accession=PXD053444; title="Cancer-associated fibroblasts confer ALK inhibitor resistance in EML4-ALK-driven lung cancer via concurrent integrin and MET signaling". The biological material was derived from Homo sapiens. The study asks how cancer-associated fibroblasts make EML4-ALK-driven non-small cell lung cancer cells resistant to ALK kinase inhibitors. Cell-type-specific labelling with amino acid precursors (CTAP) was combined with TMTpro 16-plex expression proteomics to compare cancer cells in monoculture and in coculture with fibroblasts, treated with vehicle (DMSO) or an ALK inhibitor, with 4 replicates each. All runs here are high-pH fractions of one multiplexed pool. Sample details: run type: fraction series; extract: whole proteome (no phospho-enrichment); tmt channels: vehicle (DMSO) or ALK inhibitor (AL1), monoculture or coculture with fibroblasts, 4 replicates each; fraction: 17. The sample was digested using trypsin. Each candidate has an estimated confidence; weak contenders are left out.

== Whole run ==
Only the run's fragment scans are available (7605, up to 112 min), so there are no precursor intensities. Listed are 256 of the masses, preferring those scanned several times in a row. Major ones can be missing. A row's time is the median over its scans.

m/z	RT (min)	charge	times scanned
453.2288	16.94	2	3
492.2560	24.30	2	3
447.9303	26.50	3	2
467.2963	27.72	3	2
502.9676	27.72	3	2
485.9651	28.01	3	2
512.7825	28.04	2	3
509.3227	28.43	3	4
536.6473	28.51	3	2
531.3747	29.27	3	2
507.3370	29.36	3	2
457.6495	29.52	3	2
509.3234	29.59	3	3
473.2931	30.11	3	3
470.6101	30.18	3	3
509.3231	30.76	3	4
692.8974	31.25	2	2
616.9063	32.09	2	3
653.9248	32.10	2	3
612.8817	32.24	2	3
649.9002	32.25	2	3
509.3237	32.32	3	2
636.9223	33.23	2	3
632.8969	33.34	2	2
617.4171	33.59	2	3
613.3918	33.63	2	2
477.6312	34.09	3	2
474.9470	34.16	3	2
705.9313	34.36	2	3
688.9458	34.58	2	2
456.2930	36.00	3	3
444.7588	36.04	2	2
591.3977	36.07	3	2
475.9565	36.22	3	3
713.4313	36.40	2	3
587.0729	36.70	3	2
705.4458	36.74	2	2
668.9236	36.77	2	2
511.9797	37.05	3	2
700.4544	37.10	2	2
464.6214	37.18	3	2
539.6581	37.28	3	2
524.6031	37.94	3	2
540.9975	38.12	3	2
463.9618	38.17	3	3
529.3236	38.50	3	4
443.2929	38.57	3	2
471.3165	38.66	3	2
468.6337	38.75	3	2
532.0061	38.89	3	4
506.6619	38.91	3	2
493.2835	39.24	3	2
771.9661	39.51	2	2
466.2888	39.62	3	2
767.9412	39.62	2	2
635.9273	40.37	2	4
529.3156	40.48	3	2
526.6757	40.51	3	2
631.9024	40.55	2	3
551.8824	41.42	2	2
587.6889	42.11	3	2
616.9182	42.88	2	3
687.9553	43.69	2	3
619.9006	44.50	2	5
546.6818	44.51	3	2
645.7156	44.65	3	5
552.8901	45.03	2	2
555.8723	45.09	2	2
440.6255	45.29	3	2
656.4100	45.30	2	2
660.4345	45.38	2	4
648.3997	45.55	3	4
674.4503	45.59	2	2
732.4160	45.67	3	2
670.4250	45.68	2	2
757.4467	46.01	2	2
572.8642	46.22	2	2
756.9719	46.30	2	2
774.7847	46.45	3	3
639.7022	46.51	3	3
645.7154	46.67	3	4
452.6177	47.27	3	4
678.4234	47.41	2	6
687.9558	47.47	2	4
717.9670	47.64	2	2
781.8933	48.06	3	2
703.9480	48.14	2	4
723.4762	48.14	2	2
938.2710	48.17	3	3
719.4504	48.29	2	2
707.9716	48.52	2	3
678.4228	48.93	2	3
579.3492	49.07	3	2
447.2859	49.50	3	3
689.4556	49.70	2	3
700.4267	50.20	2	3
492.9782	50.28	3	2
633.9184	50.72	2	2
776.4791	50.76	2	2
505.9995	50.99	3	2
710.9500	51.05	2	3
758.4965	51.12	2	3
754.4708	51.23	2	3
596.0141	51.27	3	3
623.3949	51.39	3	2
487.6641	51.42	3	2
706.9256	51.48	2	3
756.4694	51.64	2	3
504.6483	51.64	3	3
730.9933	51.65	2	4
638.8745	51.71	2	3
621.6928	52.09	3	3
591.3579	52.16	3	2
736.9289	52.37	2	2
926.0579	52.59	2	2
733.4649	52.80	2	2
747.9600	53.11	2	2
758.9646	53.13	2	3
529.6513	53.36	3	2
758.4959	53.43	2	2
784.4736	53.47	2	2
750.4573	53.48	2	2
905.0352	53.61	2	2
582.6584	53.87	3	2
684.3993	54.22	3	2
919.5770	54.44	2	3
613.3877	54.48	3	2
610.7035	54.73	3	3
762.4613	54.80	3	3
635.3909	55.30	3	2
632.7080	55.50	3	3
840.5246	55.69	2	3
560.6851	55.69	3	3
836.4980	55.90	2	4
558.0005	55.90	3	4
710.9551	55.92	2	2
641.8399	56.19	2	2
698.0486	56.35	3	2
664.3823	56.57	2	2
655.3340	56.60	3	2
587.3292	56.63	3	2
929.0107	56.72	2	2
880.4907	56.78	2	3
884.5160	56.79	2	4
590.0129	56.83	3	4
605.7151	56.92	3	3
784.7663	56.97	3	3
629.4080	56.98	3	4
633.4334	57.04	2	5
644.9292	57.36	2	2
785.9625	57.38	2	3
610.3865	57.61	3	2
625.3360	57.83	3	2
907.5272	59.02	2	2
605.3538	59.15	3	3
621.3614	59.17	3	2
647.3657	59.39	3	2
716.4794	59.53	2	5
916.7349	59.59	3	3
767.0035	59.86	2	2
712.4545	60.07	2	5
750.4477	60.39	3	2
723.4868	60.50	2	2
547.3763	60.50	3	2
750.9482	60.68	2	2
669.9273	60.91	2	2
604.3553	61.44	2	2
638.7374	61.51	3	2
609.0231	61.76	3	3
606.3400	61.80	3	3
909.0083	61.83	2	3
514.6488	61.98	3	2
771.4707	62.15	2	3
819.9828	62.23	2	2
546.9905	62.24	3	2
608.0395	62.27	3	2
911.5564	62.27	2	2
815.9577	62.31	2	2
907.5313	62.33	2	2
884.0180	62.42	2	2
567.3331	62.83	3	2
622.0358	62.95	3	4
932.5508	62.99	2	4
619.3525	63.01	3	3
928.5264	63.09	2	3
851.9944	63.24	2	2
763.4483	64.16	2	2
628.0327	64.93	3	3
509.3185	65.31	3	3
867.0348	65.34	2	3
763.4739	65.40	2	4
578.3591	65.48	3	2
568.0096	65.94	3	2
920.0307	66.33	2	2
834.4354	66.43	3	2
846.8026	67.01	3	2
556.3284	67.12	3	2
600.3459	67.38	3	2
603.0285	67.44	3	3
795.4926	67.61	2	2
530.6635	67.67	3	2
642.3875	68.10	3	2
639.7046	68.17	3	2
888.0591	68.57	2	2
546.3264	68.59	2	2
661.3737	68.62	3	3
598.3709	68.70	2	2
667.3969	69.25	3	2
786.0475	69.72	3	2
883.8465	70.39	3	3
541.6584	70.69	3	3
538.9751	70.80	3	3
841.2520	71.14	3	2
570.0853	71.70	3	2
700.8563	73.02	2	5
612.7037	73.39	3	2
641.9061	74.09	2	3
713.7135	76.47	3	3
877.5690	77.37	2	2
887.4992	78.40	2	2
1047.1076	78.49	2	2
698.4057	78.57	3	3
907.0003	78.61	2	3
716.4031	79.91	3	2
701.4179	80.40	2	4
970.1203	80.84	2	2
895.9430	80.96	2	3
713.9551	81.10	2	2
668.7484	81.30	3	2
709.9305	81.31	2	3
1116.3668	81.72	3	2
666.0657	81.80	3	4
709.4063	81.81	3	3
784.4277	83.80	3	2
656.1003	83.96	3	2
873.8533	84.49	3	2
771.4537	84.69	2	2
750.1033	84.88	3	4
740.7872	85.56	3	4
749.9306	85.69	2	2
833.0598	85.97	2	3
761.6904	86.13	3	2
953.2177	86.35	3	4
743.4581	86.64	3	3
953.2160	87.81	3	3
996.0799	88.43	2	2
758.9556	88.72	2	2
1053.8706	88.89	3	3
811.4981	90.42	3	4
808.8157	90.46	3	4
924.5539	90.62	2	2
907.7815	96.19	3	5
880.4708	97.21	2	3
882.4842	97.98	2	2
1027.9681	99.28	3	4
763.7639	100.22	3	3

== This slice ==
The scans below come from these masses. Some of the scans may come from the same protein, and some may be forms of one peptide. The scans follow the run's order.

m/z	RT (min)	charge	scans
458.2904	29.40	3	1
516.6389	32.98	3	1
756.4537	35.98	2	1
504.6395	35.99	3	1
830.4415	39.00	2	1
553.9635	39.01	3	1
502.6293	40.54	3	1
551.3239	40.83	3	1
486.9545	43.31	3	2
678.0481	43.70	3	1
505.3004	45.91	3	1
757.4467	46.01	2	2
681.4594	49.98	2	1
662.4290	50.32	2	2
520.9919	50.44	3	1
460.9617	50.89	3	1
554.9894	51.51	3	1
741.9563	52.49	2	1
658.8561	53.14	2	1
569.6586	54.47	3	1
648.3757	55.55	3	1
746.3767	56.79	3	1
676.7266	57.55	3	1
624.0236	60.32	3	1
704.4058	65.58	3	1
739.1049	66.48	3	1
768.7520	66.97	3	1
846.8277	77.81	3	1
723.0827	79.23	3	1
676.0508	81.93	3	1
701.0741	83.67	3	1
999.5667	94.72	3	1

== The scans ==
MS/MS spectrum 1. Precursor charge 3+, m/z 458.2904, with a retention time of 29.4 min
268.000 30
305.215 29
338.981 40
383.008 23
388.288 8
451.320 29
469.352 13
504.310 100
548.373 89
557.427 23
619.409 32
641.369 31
Assigned peaks: y1 at 451.320, y2 at 548.373, y3 at 619.409, b2 at 504.310, b3 at 641.369, cleaved tag at 305.215
Possible peptides:
1. [TMTpro]-AQHIAPK[TMTpro], 99%
Protein: Telomerase-binding protein EST1A (SMG6, Q86US8)

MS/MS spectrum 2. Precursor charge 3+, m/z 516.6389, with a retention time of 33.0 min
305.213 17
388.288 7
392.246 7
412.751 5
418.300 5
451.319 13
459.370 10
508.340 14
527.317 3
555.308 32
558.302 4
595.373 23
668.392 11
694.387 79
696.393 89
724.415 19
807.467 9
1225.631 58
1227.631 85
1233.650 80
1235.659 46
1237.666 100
Assigned peaks: y1 at 451.319, y2 at 508.340, y3 at 595.373, y4 at 724.415, b1 at 392.246, b2 at 555.308, b3 at 668.392, b4(2+) at 412.751, b4-NH3 at 807.467, a2 at 527.317, cleaved tag at 305.213
Possible peptides:
1. [TMTpro]-SYIRESGK[TMTpro], 99%
Protein: Cytoplasmic dynein 1 heavy chain 1 (DYNC1H1, Q14204)

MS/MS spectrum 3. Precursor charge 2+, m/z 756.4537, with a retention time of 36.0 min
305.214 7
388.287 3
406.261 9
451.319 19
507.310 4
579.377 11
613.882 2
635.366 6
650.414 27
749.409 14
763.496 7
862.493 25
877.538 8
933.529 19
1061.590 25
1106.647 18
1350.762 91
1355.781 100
Assigned peaks: y1 at 451.319, y2 at 579.377, y3 at 650.414, y4 at 763.496, y5 at 877.538, y7 at 1106.647, b1 at 406.261, b2 at 507.310, b3 at 635.366, b4 at 749.409, b5 at 862.493, b6 at 933.529, b7 at 1061.590, cleaved tag at 305.214
Possible peptides:
1. [TMTpro]-TTQNLAQK[TMTpro], 99%
Protein: Vesicle-associated membrane protein 5 (VAMP5, O95183)

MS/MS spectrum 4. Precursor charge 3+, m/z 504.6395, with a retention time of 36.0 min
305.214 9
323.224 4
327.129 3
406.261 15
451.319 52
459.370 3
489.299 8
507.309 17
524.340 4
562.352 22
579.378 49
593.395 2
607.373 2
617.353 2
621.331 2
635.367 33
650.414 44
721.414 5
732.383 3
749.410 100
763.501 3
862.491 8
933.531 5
Same neutral mass as scan 3, in a different charge state and at about the same time. The peaks in common include scan 3's b3, b4, b5, b6, y1, y2, y3 and y4.
Assigned peaks: y1 at 451.319, y2 at 579.378, y3 at 650.414, y4 at 763.501, b1 at 406.261, b2 at 507.309, b3 at 635.367, b4 at 749.410, b5 at 862.491, b6 at 933.531, y2-NH3 at 562.352, b2-H2O at 489.299, b3-H2O at 617.353, b4-NH3 at 732.383, a3 at 607.373, a4 at 721.414, cleaved tag at 305.214
Possible peptides:
1. [TMTpro]-TTQNLAQK[TMTpro], 99%
Protein: Vesicle-associated membrane protein 5 (VAMP5, O95183)

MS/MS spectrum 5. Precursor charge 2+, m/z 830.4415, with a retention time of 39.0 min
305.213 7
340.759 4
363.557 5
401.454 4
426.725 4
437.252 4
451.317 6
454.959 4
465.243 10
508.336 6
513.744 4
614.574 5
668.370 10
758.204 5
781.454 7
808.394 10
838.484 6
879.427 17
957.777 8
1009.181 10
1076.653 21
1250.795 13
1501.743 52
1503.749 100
Assigned peaks: y1 at 451.317, y2 at 508.336, y3 at 668.370, y4 at 781.454, b1 at 465.243, b5 at 808.394, b6 at 879.427, a1 at 437.252, cleaved tag at 305.213
Possible peptides:
1. [TMTpro]-C[Carbamidomethyl]ATGNALC[Carbamidomethyl]GK[TMTpro], 99%
Protein: Disintegrin and metalloproteinase domain-containing protein 9 (ADAM9, Q13443)

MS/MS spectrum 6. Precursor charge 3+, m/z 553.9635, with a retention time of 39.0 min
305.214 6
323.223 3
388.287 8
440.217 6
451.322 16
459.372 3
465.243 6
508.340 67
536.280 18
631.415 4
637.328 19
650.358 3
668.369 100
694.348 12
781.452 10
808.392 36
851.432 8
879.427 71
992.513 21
Same neutral mass as scan 5, in a different charge state and at about the same time. Recurring here: that scan's b1, b5, b6, y1, y2, y3 and y4.
Assigned peaks: y1 at 451.322, y2 at 508.340, y3 at 668.369, y4 at 781.452, b1 at 465.243, b2 at 536.280, b3 at 637.328, b4 at 694.348, b5 at 808.392, b6 at 879.427, b7 at 992.513, y3-H2O at 650.358, a6 at 851.432, cleaved tag at 305.214
Possible peptides:
1. [TMTpro]-C[Carbamidomethyl]ATGNALC[Carbamidomethyl]GK[TMTpro], 99%
Protein: Disintegrin and metalloproteinase domain-containing protein 9 (ADAM9, Q13443)

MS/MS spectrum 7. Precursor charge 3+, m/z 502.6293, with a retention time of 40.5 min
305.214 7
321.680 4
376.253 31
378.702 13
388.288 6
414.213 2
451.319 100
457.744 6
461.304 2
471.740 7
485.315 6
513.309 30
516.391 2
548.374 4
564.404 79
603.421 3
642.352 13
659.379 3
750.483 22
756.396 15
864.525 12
Assigned peaks: y1 at 451.319, y2 at 564.404, y3 at 750.483, y4 at 864.525, b1 at 376.253, b2 at 513.309, b3 at 642.352, b3(2+) at 321.680, b4 at 756.396, b4(2+) at 378.702, b5(2+) at 471.740, a2 at 485.315, internal NWL at 414.213, cleaved tag at 305.214
Possible peptides:
1. [TMTpro]-AHENWLK[TMTpro], 99%
Protein: Transport and Golgi organization protein 1 homolog (MIA3, Q5JRA6)

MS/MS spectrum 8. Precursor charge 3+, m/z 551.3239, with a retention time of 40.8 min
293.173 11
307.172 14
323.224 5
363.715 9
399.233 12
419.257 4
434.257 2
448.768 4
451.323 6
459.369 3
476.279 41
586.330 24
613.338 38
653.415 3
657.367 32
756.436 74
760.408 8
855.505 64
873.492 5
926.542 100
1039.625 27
Assigned peaks: y5 at 586.330, y6 at 657.367, y7 at 756.436, y8 at 855.505, y9 at 926.542, y10 at 1039.625, b1 at 419.257, b2 at 476.279, b3 at 613.338, b3(2+) at 307.172, b4(2+) at 363.715, b5(2+) at 399.233, b6(2+) at 448.768
Possible peptides:
1. [TMTpro]-NGHLAVVAPRLNS, 99%
Protein: Unconventional myosin-Ic (MYO1C, O00159)

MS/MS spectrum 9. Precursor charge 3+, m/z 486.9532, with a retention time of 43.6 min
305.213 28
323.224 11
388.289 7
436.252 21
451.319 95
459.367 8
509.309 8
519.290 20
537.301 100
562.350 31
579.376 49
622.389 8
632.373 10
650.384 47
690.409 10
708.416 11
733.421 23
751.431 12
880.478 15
Assigned peaks: y1 at 451.319, y2 at 579.376, y3 at 708.416, b1 at 436.252, b2 at 537.301, b3 at 650.384, b4 at 751.431, b5 at 880.478, y2-NH3 at 562.350, y3-H2O at 690.409, b2-H2O at 519.290, b3-H2O at 632.373, b4-H2O at 733.421, a2 at 509.309, a3 at 622.389, cleaved tag at 305.213
Possible peptides:
1. [TMTpro]-MTITEQK[TMTpro], 99%
Protein: ATP-binding cassette sub-family D member 3 (ABCD3, P28288)

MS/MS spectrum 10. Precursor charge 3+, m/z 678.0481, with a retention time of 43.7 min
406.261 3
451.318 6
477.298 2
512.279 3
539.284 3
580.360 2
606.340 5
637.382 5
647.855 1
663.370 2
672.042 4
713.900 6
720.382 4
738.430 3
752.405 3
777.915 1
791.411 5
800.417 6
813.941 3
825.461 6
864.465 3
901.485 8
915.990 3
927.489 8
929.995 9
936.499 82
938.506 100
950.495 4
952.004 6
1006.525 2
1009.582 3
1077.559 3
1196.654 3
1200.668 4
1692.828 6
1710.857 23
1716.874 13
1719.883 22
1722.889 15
Assigned peaks: y1 at 451.318, y2 at 580.360, y3 at 637.382, y4 at 738.430, y5 at 825.461, y7 at 1009.582, y10(2+) at 713.900, y12(2+) at 813.941, b1 at 406.261, b2 at 477.298, b3 at 606.340, b4 at 720.382, b6(2+) at 512.279, b9(2+) at 647.855, b12(2+) at 791.411, b6-NH3 at 1006.525, b7-NH3 at 1077.559, b7-NH3(2+) at 539.284, p-H2O(3+) at 672.042
Possible peptides:
1. [TMTpro]-TAENFRALSTGEK[TMTpro], 99%
Protein: Peptidyl-prolyl cis-trans isomerase A (PPIA, P62937) (or a close relative)

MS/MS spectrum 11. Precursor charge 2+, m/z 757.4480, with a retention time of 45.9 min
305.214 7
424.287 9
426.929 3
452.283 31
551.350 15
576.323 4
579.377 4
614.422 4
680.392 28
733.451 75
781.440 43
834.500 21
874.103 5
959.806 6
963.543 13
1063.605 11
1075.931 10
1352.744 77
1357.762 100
Assigned peaks: y2 at 579.377, y4 at 733.451, y5 at 834.500, y6 at 963.543, b1 at 452.283, b2 at 551.350, b3 at 680.392, b4 at 781.440, a1 at 424.287, cleaved tag at 305.214
Possible peptides:
1. [TMTpro]-FVETPGQK[TMTpro], 99%
Protein: Lupus La protein (SSB, P05455)

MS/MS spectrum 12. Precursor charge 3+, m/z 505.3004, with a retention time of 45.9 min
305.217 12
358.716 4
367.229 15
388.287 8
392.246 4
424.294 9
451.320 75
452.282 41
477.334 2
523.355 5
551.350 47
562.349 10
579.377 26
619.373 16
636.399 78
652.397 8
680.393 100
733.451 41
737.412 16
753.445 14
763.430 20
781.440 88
The same neutral mass as scan 11, at another charge and at about the same time. Recurring here: that scan's b1, b2, b3, b4, y2 and y4.
Assigned peaks: y1 at 451.320, y2 at 579.377, y3 at 636.399, y4 at 733.451, y4(2+) at 367.229, b1 at 452.282, b2 at 551.350, b3 at 680.393, b4 at 781.440, y2-NH3 at 562.349, y3-NH3 at 619.373, y4-NH3(2+) at 358.716, b4-H2O at 763.430, a2 at 523.355, a3 at 652.397, a4 at 753.445
Possible peptides:
1. [TMTpro]-FVETPGQK[TMTpro], 99%
Protein: Lupus La protein (SSB, P05455)

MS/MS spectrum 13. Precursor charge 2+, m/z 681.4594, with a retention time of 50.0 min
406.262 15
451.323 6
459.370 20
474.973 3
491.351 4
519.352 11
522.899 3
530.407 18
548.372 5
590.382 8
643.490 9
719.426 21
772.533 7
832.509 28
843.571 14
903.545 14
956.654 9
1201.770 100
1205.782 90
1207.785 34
Assigned peaks: -
Possible peptides: unknown

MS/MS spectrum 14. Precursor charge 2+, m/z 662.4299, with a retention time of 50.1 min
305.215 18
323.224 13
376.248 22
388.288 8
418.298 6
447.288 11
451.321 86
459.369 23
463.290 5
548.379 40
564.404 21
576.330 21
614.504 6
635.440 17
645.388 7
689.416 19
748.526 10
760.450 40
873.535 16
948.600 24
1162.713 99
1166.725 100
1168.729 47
Assigned peaks: y1 at 451.321, y2 at 564.404, y3 at 635.440, y4 at 748.526, y6 at 948.600, b1 at 376.248, b2 at 447.288, b3 at 576.330, b4 at 689.416, b5 at 760.450, b6 at 873.535, cleaved tag at 305.215
Possible peptides:
1. [TMTpro]-AAELALK[TMTpro], 99%
Protein: Proteasome adapter and scaffold protein ECM29 (ECPAS, Q5VYK3)

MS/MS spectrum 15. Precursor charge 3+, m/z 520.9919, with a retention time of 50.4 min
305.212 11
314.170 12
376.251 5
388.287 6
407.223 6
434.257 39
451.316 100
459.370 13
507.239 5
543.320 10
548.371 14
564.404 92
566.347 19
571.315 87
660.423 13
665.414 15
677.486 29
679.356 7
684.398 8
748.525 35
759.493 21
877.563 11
Assigned peaks: y1 at 451.316, y2 at 564.404, y3 at 677.486, y4 at 748.525, y5 at 877.563, b1 at 434.257, b2 at 571.315, b3 at 684.398, b4(2+) at 407.223, a2 at 543.320, internal LEA at 314.170, cleaved tag at 305.212
Possible peptides:
1. [TMTpro]-EHLEALLK[TMTpro], 99%
Protein: Conserved oligomeric Golgi complex subunit 6 (COG6, Q9Y2V7)

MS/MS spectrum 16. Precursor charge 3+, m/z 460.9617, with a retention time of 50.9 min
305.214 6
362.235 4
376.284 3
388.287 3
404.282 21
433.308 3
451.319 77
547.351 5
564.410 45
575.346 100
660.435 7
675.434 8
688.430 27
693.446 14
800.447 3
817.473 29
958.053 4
Assigned peaks: y1 at 451.319, y3 at 693.446, b1 at 404.282, b3 at 575.346, b4 at 688.430, b5 at 817.473, y3-H2O at 675.434, b5-NH3 at 800.447, a1 at 376.284, a2 at 433.308, a3 at 547.351, a4 at 660.435, cleaved tag at 305.214
Possible peptides:
1. [TMTpro]-VGNIEIK[TMTpro], 99%
Protein: Actin-related protein 2 (ACTR2, P61160)

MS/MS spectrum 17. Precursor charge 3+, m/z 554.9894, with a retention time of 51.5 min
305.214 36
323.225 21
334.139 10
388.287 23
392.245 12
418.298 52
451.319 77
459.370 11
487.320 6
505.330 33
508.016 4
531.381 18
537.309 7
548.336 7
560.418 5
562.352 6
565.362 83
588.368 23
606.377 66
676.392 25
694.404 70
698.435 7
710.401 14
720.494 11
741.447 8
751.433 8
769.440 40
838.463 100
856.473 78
Assigned peaks: y1 at 451.319, y2 at 565.362, y3 at 694.404, b1 at 392.245, b2 at 505.330, b3 at 606.377, b4 at 769.440, b5 at 856.473, y2-NH3 at 548.336, y3-H2O at 676.392, b2-H2O at 487.320, b3-H2O at 588.368, b4-H2O at 751.433, b5-H2O at 838.463, a4 at 741.447, cleaved tag at 305.214
Possible peptides:
1. [TMTpro]-SITYSLENK[TMTpro], 99%
Protein: Proteasome adapter and scaffold protein ECM29 (ECPAS, Q5VYK3)

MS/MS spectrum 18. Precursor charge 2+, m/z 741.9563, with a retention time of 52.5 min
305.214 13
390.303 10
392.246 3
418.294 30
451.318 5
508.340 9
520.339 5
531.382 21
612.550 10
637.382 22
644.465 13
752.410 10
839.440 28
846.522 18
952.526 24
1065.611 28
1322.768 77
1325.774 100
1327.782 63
Assigned peaks: y1 at 451.318, y2 at 508.340, y3 at 637.382, y4 at 752.410, y5 at 839.440, y6 at 952.526, y7 at 1065.611, b1 at 418.294, b2 at 531.382, b3 at 644.465, b5 at 846.522, a1 at 390.303, cleaved tag at 305.214
Possible peptides:
1. [TMTpro]-IILSDEGK[TMTpro], 99%
Protein: Transcriptional enhancer factor TEF-3 (TEAD4, Q15561) (or a close relative)

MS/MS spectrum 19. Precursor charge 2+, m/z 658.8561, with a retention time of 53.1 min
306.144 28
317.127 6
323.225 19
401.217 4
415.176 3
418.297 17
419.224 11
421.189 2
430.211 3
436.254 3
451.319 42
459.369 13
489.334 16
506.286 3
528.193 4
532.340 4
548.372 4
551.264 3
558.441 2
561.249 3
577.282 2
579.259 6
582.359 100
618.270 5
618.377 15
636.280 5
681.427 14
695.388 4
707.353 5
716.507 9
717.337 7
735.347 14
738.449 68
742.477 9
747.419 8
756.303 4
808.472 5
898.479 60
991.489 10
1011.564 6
Assigned peaks: y1 at 451.319, y2 at 582.359, y3 at 681.427, y4 at 738.449, y5 at 898.479, y6 at 1011.564, y6(2+) at 506.286, b3 at 306.144, b4 at 419.224, b5 at 579.259, b6 at 636.280, b7 at 735.347, b4-H2O at 401.217, b5-H2O at 561.249, b6-H2O at 618.270, b7-H2O at 717.337, a5 at 551.264, a7 at 707.353, internal C[Carbamidomethyl]GV at 317.127, internal FLC[Carbamidomethyl] at 421.189, internal LC[Carbamidomethyl]GV at 430.211
Possible peptides:
1. SAFLC[Carbamidomethyl]GVMK[TMTpro], 99%
Protein: Heterogeneous nuclear ribonucleoprotein R (HNRNPR, O43390) (or a close relative)

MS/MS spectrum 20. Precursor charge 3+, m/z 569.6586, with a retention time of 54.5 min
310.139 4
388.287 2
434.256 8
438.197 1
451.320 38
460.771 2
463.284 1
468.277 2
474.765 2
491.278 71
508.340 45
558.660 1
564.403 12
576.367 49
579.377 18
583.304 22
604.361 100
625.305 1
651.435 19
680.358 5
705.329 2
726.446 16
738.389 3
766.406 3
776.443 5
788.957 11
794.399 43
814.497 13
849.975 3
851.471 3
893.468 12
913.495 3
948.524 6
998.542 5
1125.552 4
Assigned peaks: y1 at 451.320, y2 at 564.403, y3 at 651.435, y4 at 814.497, b1 at 468.277, b2 at 583.304, b3 at 680.358, b4 at 794.399, b5 at 893.468, b7-H2O at 1125.552, a4 at 766.406
Possible peptides:
1. [TMTpro]-YDPNVYSIK[TMTpro], 99%
Protein: Integrin alpha-V (ITGAV, P06756)

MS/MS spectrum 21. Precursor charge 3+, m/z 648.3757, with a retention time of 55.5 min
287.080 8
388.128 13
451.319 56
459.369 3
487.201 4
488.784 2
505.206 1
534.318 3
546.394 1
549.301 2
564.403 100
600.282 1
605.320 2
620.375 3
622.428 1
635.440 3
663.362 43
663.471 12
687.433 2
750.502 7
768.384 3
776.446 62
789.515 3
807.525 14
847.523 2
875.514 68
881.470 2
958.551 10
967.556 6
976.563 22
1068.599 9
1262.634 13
Assigned peaks: y1 at 451.319, y2 at 564.403, y3 at 663.471, y4 at 750.502, y5 at 807.525, y6 at 967.556, y7 at 1068.599, b3 at 534.318, b4 at 663.362, b5 at 776.446, b6 at 875.514, b7 at 976.563, y2-H2O at 546.394, y5-H2O at 789.515, b7-H2O at 958.551, b10-H2O at 1262.634, a6 at 847.523
Possible peptides:
1. [TMTpro]-TGAELVTC[Carbamidomethyl]GSVLK[TMTpro], 99%
Protein: Stromal cell-derived factor 2-like protein 1 (SDF2L1, Q9HCN8)

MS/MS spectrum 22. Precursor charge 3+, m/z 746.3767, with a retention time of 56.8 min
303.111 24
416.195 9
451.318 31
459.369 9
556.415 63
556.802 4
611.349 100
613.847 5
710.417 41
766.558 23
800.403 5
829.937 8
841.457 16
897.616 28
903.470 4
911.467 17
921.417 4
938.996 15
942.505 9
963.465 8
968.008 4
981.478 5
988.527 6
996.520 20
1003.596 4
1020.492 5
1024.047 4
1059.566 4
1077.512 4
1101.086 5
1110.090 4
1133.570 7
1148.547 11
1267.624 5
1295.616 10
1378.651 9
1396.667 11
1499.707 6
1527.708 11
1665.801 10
Assigned peaks: y1 at 451.318, y2 at 611.349, y3 at 710.417, y4 at 841.457, y5 at 942.505, y12(2+) at 829.937, y13(2+) at 911.467, y14(2+) at 968.008, y15(2+) at 996.520, b3 at 303.111, b4 at 416.195, b8 at 921.417, b9 at 1020.492, b10 at 1077.512, b11 at 1148.547, b12 at 1295.616, b13 at 1396.667, b14 at 1527.708, b13-H2O at 1378.651, a12 at 1267.624, a14 at 1499.707
Possible peptides:
1. NMGLYGERVGAFTMVC[Carbamidomethyl]K[TMTpro], 99%
Protein: Aspartate aminotransferase, mitochondrial (GOT2, P00505)

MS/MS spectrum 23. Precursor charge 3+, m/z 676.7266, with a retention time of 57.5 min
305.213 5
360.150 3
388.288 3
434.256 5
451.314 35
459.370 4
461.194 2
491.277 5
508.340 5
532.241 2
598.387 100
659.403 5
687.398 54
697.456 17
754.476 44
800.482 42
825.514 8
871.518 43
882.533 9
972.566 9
Assigned peaks: y1 at 451.314, y2 at 598.387, y3 at 697.456, y4 at 754.476, y5 at 825.514, y6 at 882.533, b1 at 434.256, b2 at 491.277, b4 at 687.398, b5 at 800.482, b6 at 871.518, b7 at 972.566, a4 at 659.403, cleaved tag at 305.213
Possible peptides:
1. [TMTpro]-EGPVLATSSGAGVFK[TMTpro], 99%
Protein: Serine/threonine-protein kinase WNK1 (WNK1, Q9H4A3)

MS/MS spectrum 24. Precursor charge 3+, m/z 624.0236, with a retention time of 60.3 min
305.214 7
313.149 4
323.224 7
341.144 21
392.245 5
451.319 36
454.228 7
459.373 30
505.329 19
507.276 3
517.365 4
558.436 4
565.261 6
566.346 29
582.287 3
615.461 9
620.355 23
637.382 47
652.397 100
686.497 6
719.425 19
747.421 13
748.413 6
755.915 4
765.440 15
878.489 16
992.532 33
Assigned peaks: y1 at 451.319, y2 at 566.346, y3 at 637.382, y4 at 765.440, b1 at 392.245, b2 at 505.329, b3 at 652.397, b5 at 878.489, b6 at 992.532, y3-NH3 at 620.355, y4-NH3 at 748.413, internal PEN at 341.144, internal PENL at 454.228, internal PENLQ at 582.287, cleaved tag at 305.214
Possible peptides:
1. [TMTpro]-SLFPENLQADK[TMTpro], 99%
Protein: Unconventional myosin-Ie (MYO1E, Q12965)

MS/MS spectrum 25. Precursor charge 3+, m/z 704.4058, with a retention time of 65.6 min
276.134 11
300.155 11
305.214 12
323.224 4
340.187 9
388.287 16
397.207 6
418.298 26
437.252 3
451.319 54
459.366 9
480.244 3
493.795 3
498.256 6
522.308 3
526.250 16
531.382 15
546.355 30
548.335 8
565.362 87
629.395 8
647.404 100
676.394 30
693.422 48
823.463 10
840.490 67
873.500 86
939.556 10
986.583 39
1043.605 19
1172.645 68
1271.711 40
Assigned peaks: y1 at 451.319, y2 at 565.362, y3 at 693.422, y4 at 840.490, y5 at 939.556, b1 at 418.298, b2 at 546.355, b3 at 647.404, b5 at 873.500, b6 at 986.583, b7 at 1043.605, b8 at 1172.645, b9 at 1271.711, y2-NH3 at 548.335, y3-NH3 at 676.394, y4-NH3 at 823.463, b3-H2O at 629.395, internal FQ at 276.134, internal ELG at 300.155, internal PEL at 340.187, internal PELG at 397.207, internal PELGE at 526.250, cleaved tag at 305.214
Possible peptides:
1. [TMTpro]-IQTPELGEVFQNK[TMTpro], 99%
Protein: Transport and Golgi organization protein 1 homolog (MIA3, Q5JRA6)

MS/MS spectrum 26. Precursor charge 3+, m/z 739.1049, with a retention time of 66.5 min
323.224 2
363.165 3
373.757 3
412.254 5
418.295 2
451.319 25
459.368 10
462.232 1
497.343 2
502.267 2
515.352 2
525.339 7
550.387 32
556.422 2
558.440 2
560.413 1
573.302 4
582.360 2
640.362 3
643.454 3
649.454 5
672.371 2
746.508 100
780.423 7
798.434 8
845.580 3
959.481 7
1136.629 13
Assigned peaks: y1 at 451.319, y2 at 550.387, y3 at 649.454, y4 at 746.508, y4(2+) at 373.757, y5 at 845.580, b4 at 412.254, b5 at 525.339, b6 at 582.360, b8 at 798.434, b11 at 1136.629, b8-H2O at 780.423, a5 at 497.343, internal QYA at 363.165, internal QYAV at 462.232, internal PIQY at 502.267, internal PIQYA at 573.302, internal PIQYAV at 672.371
Possible peptides:
1. VLQALGSEPIQYAVPVVK[TMTpro], 99%
Protein: Unconventional myosin-Ic (MYO1C, O00159)

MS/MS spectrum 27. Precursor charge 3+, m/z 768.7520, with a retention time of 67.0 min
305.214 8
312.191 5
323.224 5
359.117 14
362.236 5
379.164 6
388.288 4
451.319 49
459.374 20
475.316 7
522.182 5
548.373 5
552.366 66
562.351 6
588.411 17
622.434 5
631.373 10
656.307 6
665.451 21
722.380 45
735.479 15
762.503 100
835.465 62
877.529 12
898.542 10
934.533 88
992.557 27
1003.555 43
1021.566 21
Assigned peaks: y1 at 451.319, y2 at 552.366, y3 at 665.451, y4 at 762.503, y5 at 877.529, y6 at 992.557, b1 at 362.236, b2 at 475.316, b3 at 562.351, b4 at 722.380, b5 at 835.465, b6 at 934.533, b7 at 1021.566, b7-H2O at 1003.555, internal PLT at 312.191, internal QDD at 359.117, internal YQDD at 522.182, cleaved tag at 305.214
Possible peptides:
1. [TMTpro]-GLSC[Carbamidomethyl]LVSYQDDPLTK[TMTpro], 99%
Protein: Signal transducer and activator of transcription 2 (STAT2, P52630)

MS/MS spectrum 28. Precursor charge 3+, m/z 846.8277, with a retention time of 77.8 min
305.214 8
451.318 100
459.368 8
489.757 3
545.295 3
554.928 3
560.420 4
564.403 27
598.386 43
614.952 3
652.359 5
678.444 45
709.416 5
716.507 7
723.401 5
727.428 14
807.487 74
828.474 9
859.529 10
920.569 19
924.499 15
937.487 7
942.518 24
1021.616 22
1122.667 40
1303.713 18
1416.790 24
Assigned peaks: y1 at 451.318, y2 at 564.403, y3 at 678.444, y4 at 807.487, y5 at 920.569, y6 at 1021.616, y7 at 1122.667, b5 at 859.529, b7(2+) at 545.295, b9 at 1303.713, b9(2+) at 652.359, b10 at 1416.790, cleaved tag at 305.214
Possible peptides:
1. [TMTpro]-GRILDDDTIITTLENLK[TMTpro], 99%
Protein: Cytoplasmic dynein 1 heavy chain 1 (DYNC1H1, Q14204)

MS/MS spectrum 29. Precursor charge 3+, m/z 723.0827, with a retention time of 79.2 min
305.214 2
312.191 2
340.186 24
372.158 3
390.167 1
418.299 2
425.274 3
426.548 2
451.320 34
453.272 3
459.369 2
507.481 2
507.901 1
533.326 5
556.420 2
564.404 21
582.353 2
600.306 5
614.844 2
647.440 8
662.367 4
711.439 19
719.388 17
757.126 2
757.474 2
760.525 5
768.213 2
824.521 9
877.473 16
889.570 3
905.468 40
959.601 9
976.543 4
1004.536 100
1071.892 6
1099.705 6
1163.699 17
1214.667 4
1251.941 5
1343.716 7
Assigned peaks: y1 at 451.320, y2 at 564.404, y3 at 711.439, y4 at 824.521, y7 at 1163.699, y7(2+) at 582.353, b1 at 418.299, b2 at 533.326, b3 at 662.367, b4 at 719.388, b5 at 905.468, b6 at 1004.536, b8 at 1214.667, b9 at 1343.716, y3-CH4SO at 647.440, y4-CH4SO at 760.525, y5-CH4SO at 889.570, y7-CH4SO at 1099.705, a5 at 877.473, a6 at 976.543, internal PLE at 340.186, internal EIM[Oxidation]-H2O at 372.158, internal EIM[Oxidation] at 390.167, internal PLEI at 453.272, internal PLEIM[Oxidation] at 600.306, cleaved tag at 305.214
Possible peptides:
1. [TMTpro]-LDEGWVPLEIM[Oxidation]IK[TMTpro], 99%
Protein: Lupus La protein (SSB, P05455)

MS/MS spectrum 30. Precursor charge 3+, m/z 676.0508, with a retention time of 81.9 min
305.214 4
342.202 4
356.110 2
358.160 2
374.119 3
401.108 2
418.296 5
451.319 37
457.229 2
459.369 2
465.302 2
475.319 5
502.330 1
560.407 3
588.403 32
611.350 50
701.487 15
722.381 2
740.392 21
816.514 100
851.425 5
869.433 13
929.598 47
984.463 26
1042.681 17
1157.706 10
Assigned peaks: y1 at 451.319, y2 at 611.350, y3 at 740.392, y4 at 869.433, y5 at 984.463, b1 at 418.296, b2 at 475.319, b3 at 588.403, b4 at 701.487, b5 at 816.514, b6 at 929.598, b7 at 1042.681, b8 at 1157.706, y3-H2O at 722.381, y4-H2O at 851.425, a3 at 560.407, internal ILD at 342.202, internal DEE-H2O at 356.110, internal LDE at 358.160, internal DEE at 374.119, internal DLLD at 457.229, cleaved tag at 305.214
Possible peptides:
1. [TMTpro]-LGILDLLDEEC[Carbamidomethyl]K[TMTpro], 99%
Protein: Unconventional myosin-Va (MYO5A, Q9Y4I1) (or a close relative)

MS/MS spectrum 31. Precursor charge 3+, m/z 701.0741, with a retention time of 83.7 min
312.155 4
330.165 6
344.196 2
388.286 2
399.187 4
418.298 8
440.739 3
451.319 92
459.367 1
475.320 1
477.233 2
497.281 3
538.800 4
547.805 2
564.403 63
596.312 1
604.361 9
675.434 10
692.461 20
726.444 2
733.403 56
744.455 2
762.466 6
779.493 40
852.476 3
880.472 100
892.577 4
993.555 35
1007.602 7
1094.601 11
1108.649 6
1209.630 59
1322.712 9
Assigned peaks: y1 at 451.319, y2 at 564.403, y3 at 692.461, y4 at 779.493, y5 at 892.577, y6 at 1007.602, y7 at 1108.649, b1 at 418.298, b2 at 475.320, b3 at 604.361, b4 at 733.403, b5 at 880.472, b6 at 993.555, b7 at 1094.601, b8 at 1209.630, b9 at 1322.712, y3-NH3 at 675.434, y4-NH3 at 762.466, a5 at 852.476, internal LTD-H2O at 312.155, internal LTD at 330.165, internal FLTD at 477.233
Possible peptides:
1. [TMTpro]-IGEEFLTDLSQLK[TMTpro], 99%
Protein: Glycogen phosphorylase, brain form (PYGB, P11216)

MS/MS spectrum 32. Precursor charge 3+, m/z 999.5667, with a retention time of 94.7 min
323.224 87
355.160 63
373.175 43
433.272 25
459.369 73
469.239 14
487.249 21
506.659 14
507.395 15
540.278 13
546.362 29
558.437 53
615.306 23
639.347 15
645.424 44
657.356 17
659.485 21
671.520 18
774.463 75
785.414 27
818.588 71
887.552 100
Assigned peaks: -
Possible peptides: no confident match

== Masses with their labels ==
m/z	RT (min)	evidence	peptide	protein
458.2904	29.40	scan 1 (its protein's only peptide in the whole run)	[TMTpro]-AQHIAPK[TMTpro]	SMG6 (rests on one peptide)
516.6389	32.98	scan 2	[TMTpro]-SYIRESGK[TMTpro]	DYNC1H1
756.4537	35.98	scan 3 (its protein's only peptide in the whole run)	[TMTpro]-TTQNLAQK[TMTpro]	VAMP5 (rests on one peptide)
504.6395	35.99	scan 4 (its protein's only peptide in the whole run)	[TMTpro]-TTQNLAQK[TMTpro]	VAMP5 (rests on one peptide)
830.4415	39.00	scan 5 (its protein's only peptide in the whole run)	[TMTpro]-C[Carbamidomethyl]ATGNALC[Carbamidomethyl]GK[TMTpro]	ADAM9 (rests on one peptide)
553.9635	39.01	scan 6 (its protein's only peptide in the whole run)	[TMTpro]-C[Carbamidomethyl]ATGNALC[Carbamidomethyl]GK[TMTpro]	ADAM9 (rests on one peptide)
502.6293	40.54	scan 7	[TMTpro]-AHENWLK[TMTpro]	MIA3
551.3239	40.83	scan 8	[TMTpro]-NGHLAVVAPRLNS	MYO1C
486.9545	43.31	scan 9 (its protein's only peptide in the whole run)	[TMTpro]-MTITEQK[TMTpro]	ABCD3 (rests on one peptide)
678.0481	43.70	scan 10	[TMTpro]-TAENFRALSTGEK[TMTpro]	PPIA (or a close relative)
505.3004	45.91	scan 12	[TMTpro]-FVETPGQK[TMTpro]	SSB
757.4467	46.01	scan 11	[TMTpro]-FVETPGQK[TMTpro]	SSB
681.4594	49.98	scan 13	unknown	-
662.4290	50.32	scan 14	[TMTpro]-AAELALK[TMTpro]	ECPAS
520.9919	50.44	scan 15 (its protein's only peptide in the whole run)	[TMTpro]-EHLEALLK[TMTpro]	COG6 (rests on one peptide)
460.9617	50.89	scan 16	[TMTpro]-VGNIEIK[TMTpro]	ACTR2
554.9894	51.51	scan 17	[TMTpro]-SITYSLENK[TMTpro]	ECPAS
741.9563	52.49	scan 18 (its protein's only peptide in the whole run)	[TMTpro]-IILSDEGK[TMTpro]	TEAD4 (or a close relative) (rests on one peptide)
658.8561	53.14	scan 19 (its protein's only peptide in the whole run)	SAFLC[Carbamidomethyl]GVMK[TMTpro]	HNRNPR (or a close relative) (rests on one peptide)
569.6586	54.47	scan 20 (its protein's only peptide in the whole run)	[TMTpro]-YDPNVYSIK[TMTpro]	ITGAV (rests on one peptide)
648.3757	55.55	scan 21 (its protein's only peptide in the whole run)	[TMTpro]-TGAELVTC[Carbamidomethyl]GSVLK[TMTpro]	SDF2L1 (rests on one peptide)
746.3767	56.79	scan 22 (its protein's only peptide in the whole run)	NMGLYGERVGAFTMVC[Carbamidomethyl]K[TMTpro]	GOT2 (rests on one peptide)
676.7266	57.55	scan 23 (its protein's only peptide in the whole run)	[TMTpro]-EGPVLATSSGAGVFK[TMTpro]	WNK1 (rests on one peptide)
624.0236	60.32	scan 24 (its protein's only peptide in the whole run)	[TMTpro]-SLFPENLQADK[TMTpro]	MYO1E (rests on one peptide)
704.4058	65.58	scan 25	[TMTpro]-IQTPELGEVFQNK[TMTpro]	MIA3
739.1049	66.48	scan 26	VLQALGSEPIQYAVPVVK[TMTpro]	MYO1C
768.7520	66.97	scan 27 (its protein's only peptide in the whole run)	[TMTpro]-GLSC[Carbamidomethyl]LVSYQDDPLTK[TMTpro]	STAT2 (rests on one peptide)
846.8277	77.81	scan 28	[TMTpro]-GRILDDDTIITTLENLK[TMTpro]	DYNC1H1
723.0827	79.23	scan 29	[TMTpro]-LDEGWVPLEIM[Oxidation]IK[TMTpro]	SSB
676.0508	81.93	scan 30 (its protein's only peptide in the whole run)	[TMTpro]-LGILDLLDEEC[Carbamidomethyl]K[TMTpro]	MYO5A (or a close relative) (rests on one peptide)
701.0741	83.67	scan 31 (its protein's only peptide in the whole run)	[TMTpro]-IGEEFLTDLSQLK[TMTpro]	PYGB (rests on one peptide)
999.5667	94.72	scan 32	unknown	-

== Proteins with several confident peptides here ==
- Scans 2 and 28: 2 peptides of Cytoplasmic dynein 1 heavy chain 1 (DYNC1H1, Q14204). These scans cover residues 163-170 and 3758-3774 of its 4646 residues.
- Scans 7 and 25: 2 peptides of Transport and Golgi organization protein 1 homolog (MIA3, Q5JRA6). These scans cover residues 836-848 and 1598-1604 of its 1907 residues.
- Scans 8 and 26: 2 peptides of Unconventional myosin-Ic (MYO1C, O00159). These scans cover residues 910-927 and 1050-1062 of its 1063 residues.
- Scans 11, 12 and 29: 2 peptides of Lupus La protein (SSB, P05455). These scans cover residues 42-54 and 167-174 of its 408 residues.
- Scans 14 and 17: 2 peptides of Proteasome adapter and scaffold protein ECM29 (ECPAS, Q5VYK3). These scans cover residues 1223-1229 and 1770-1778 of its 1845 residues.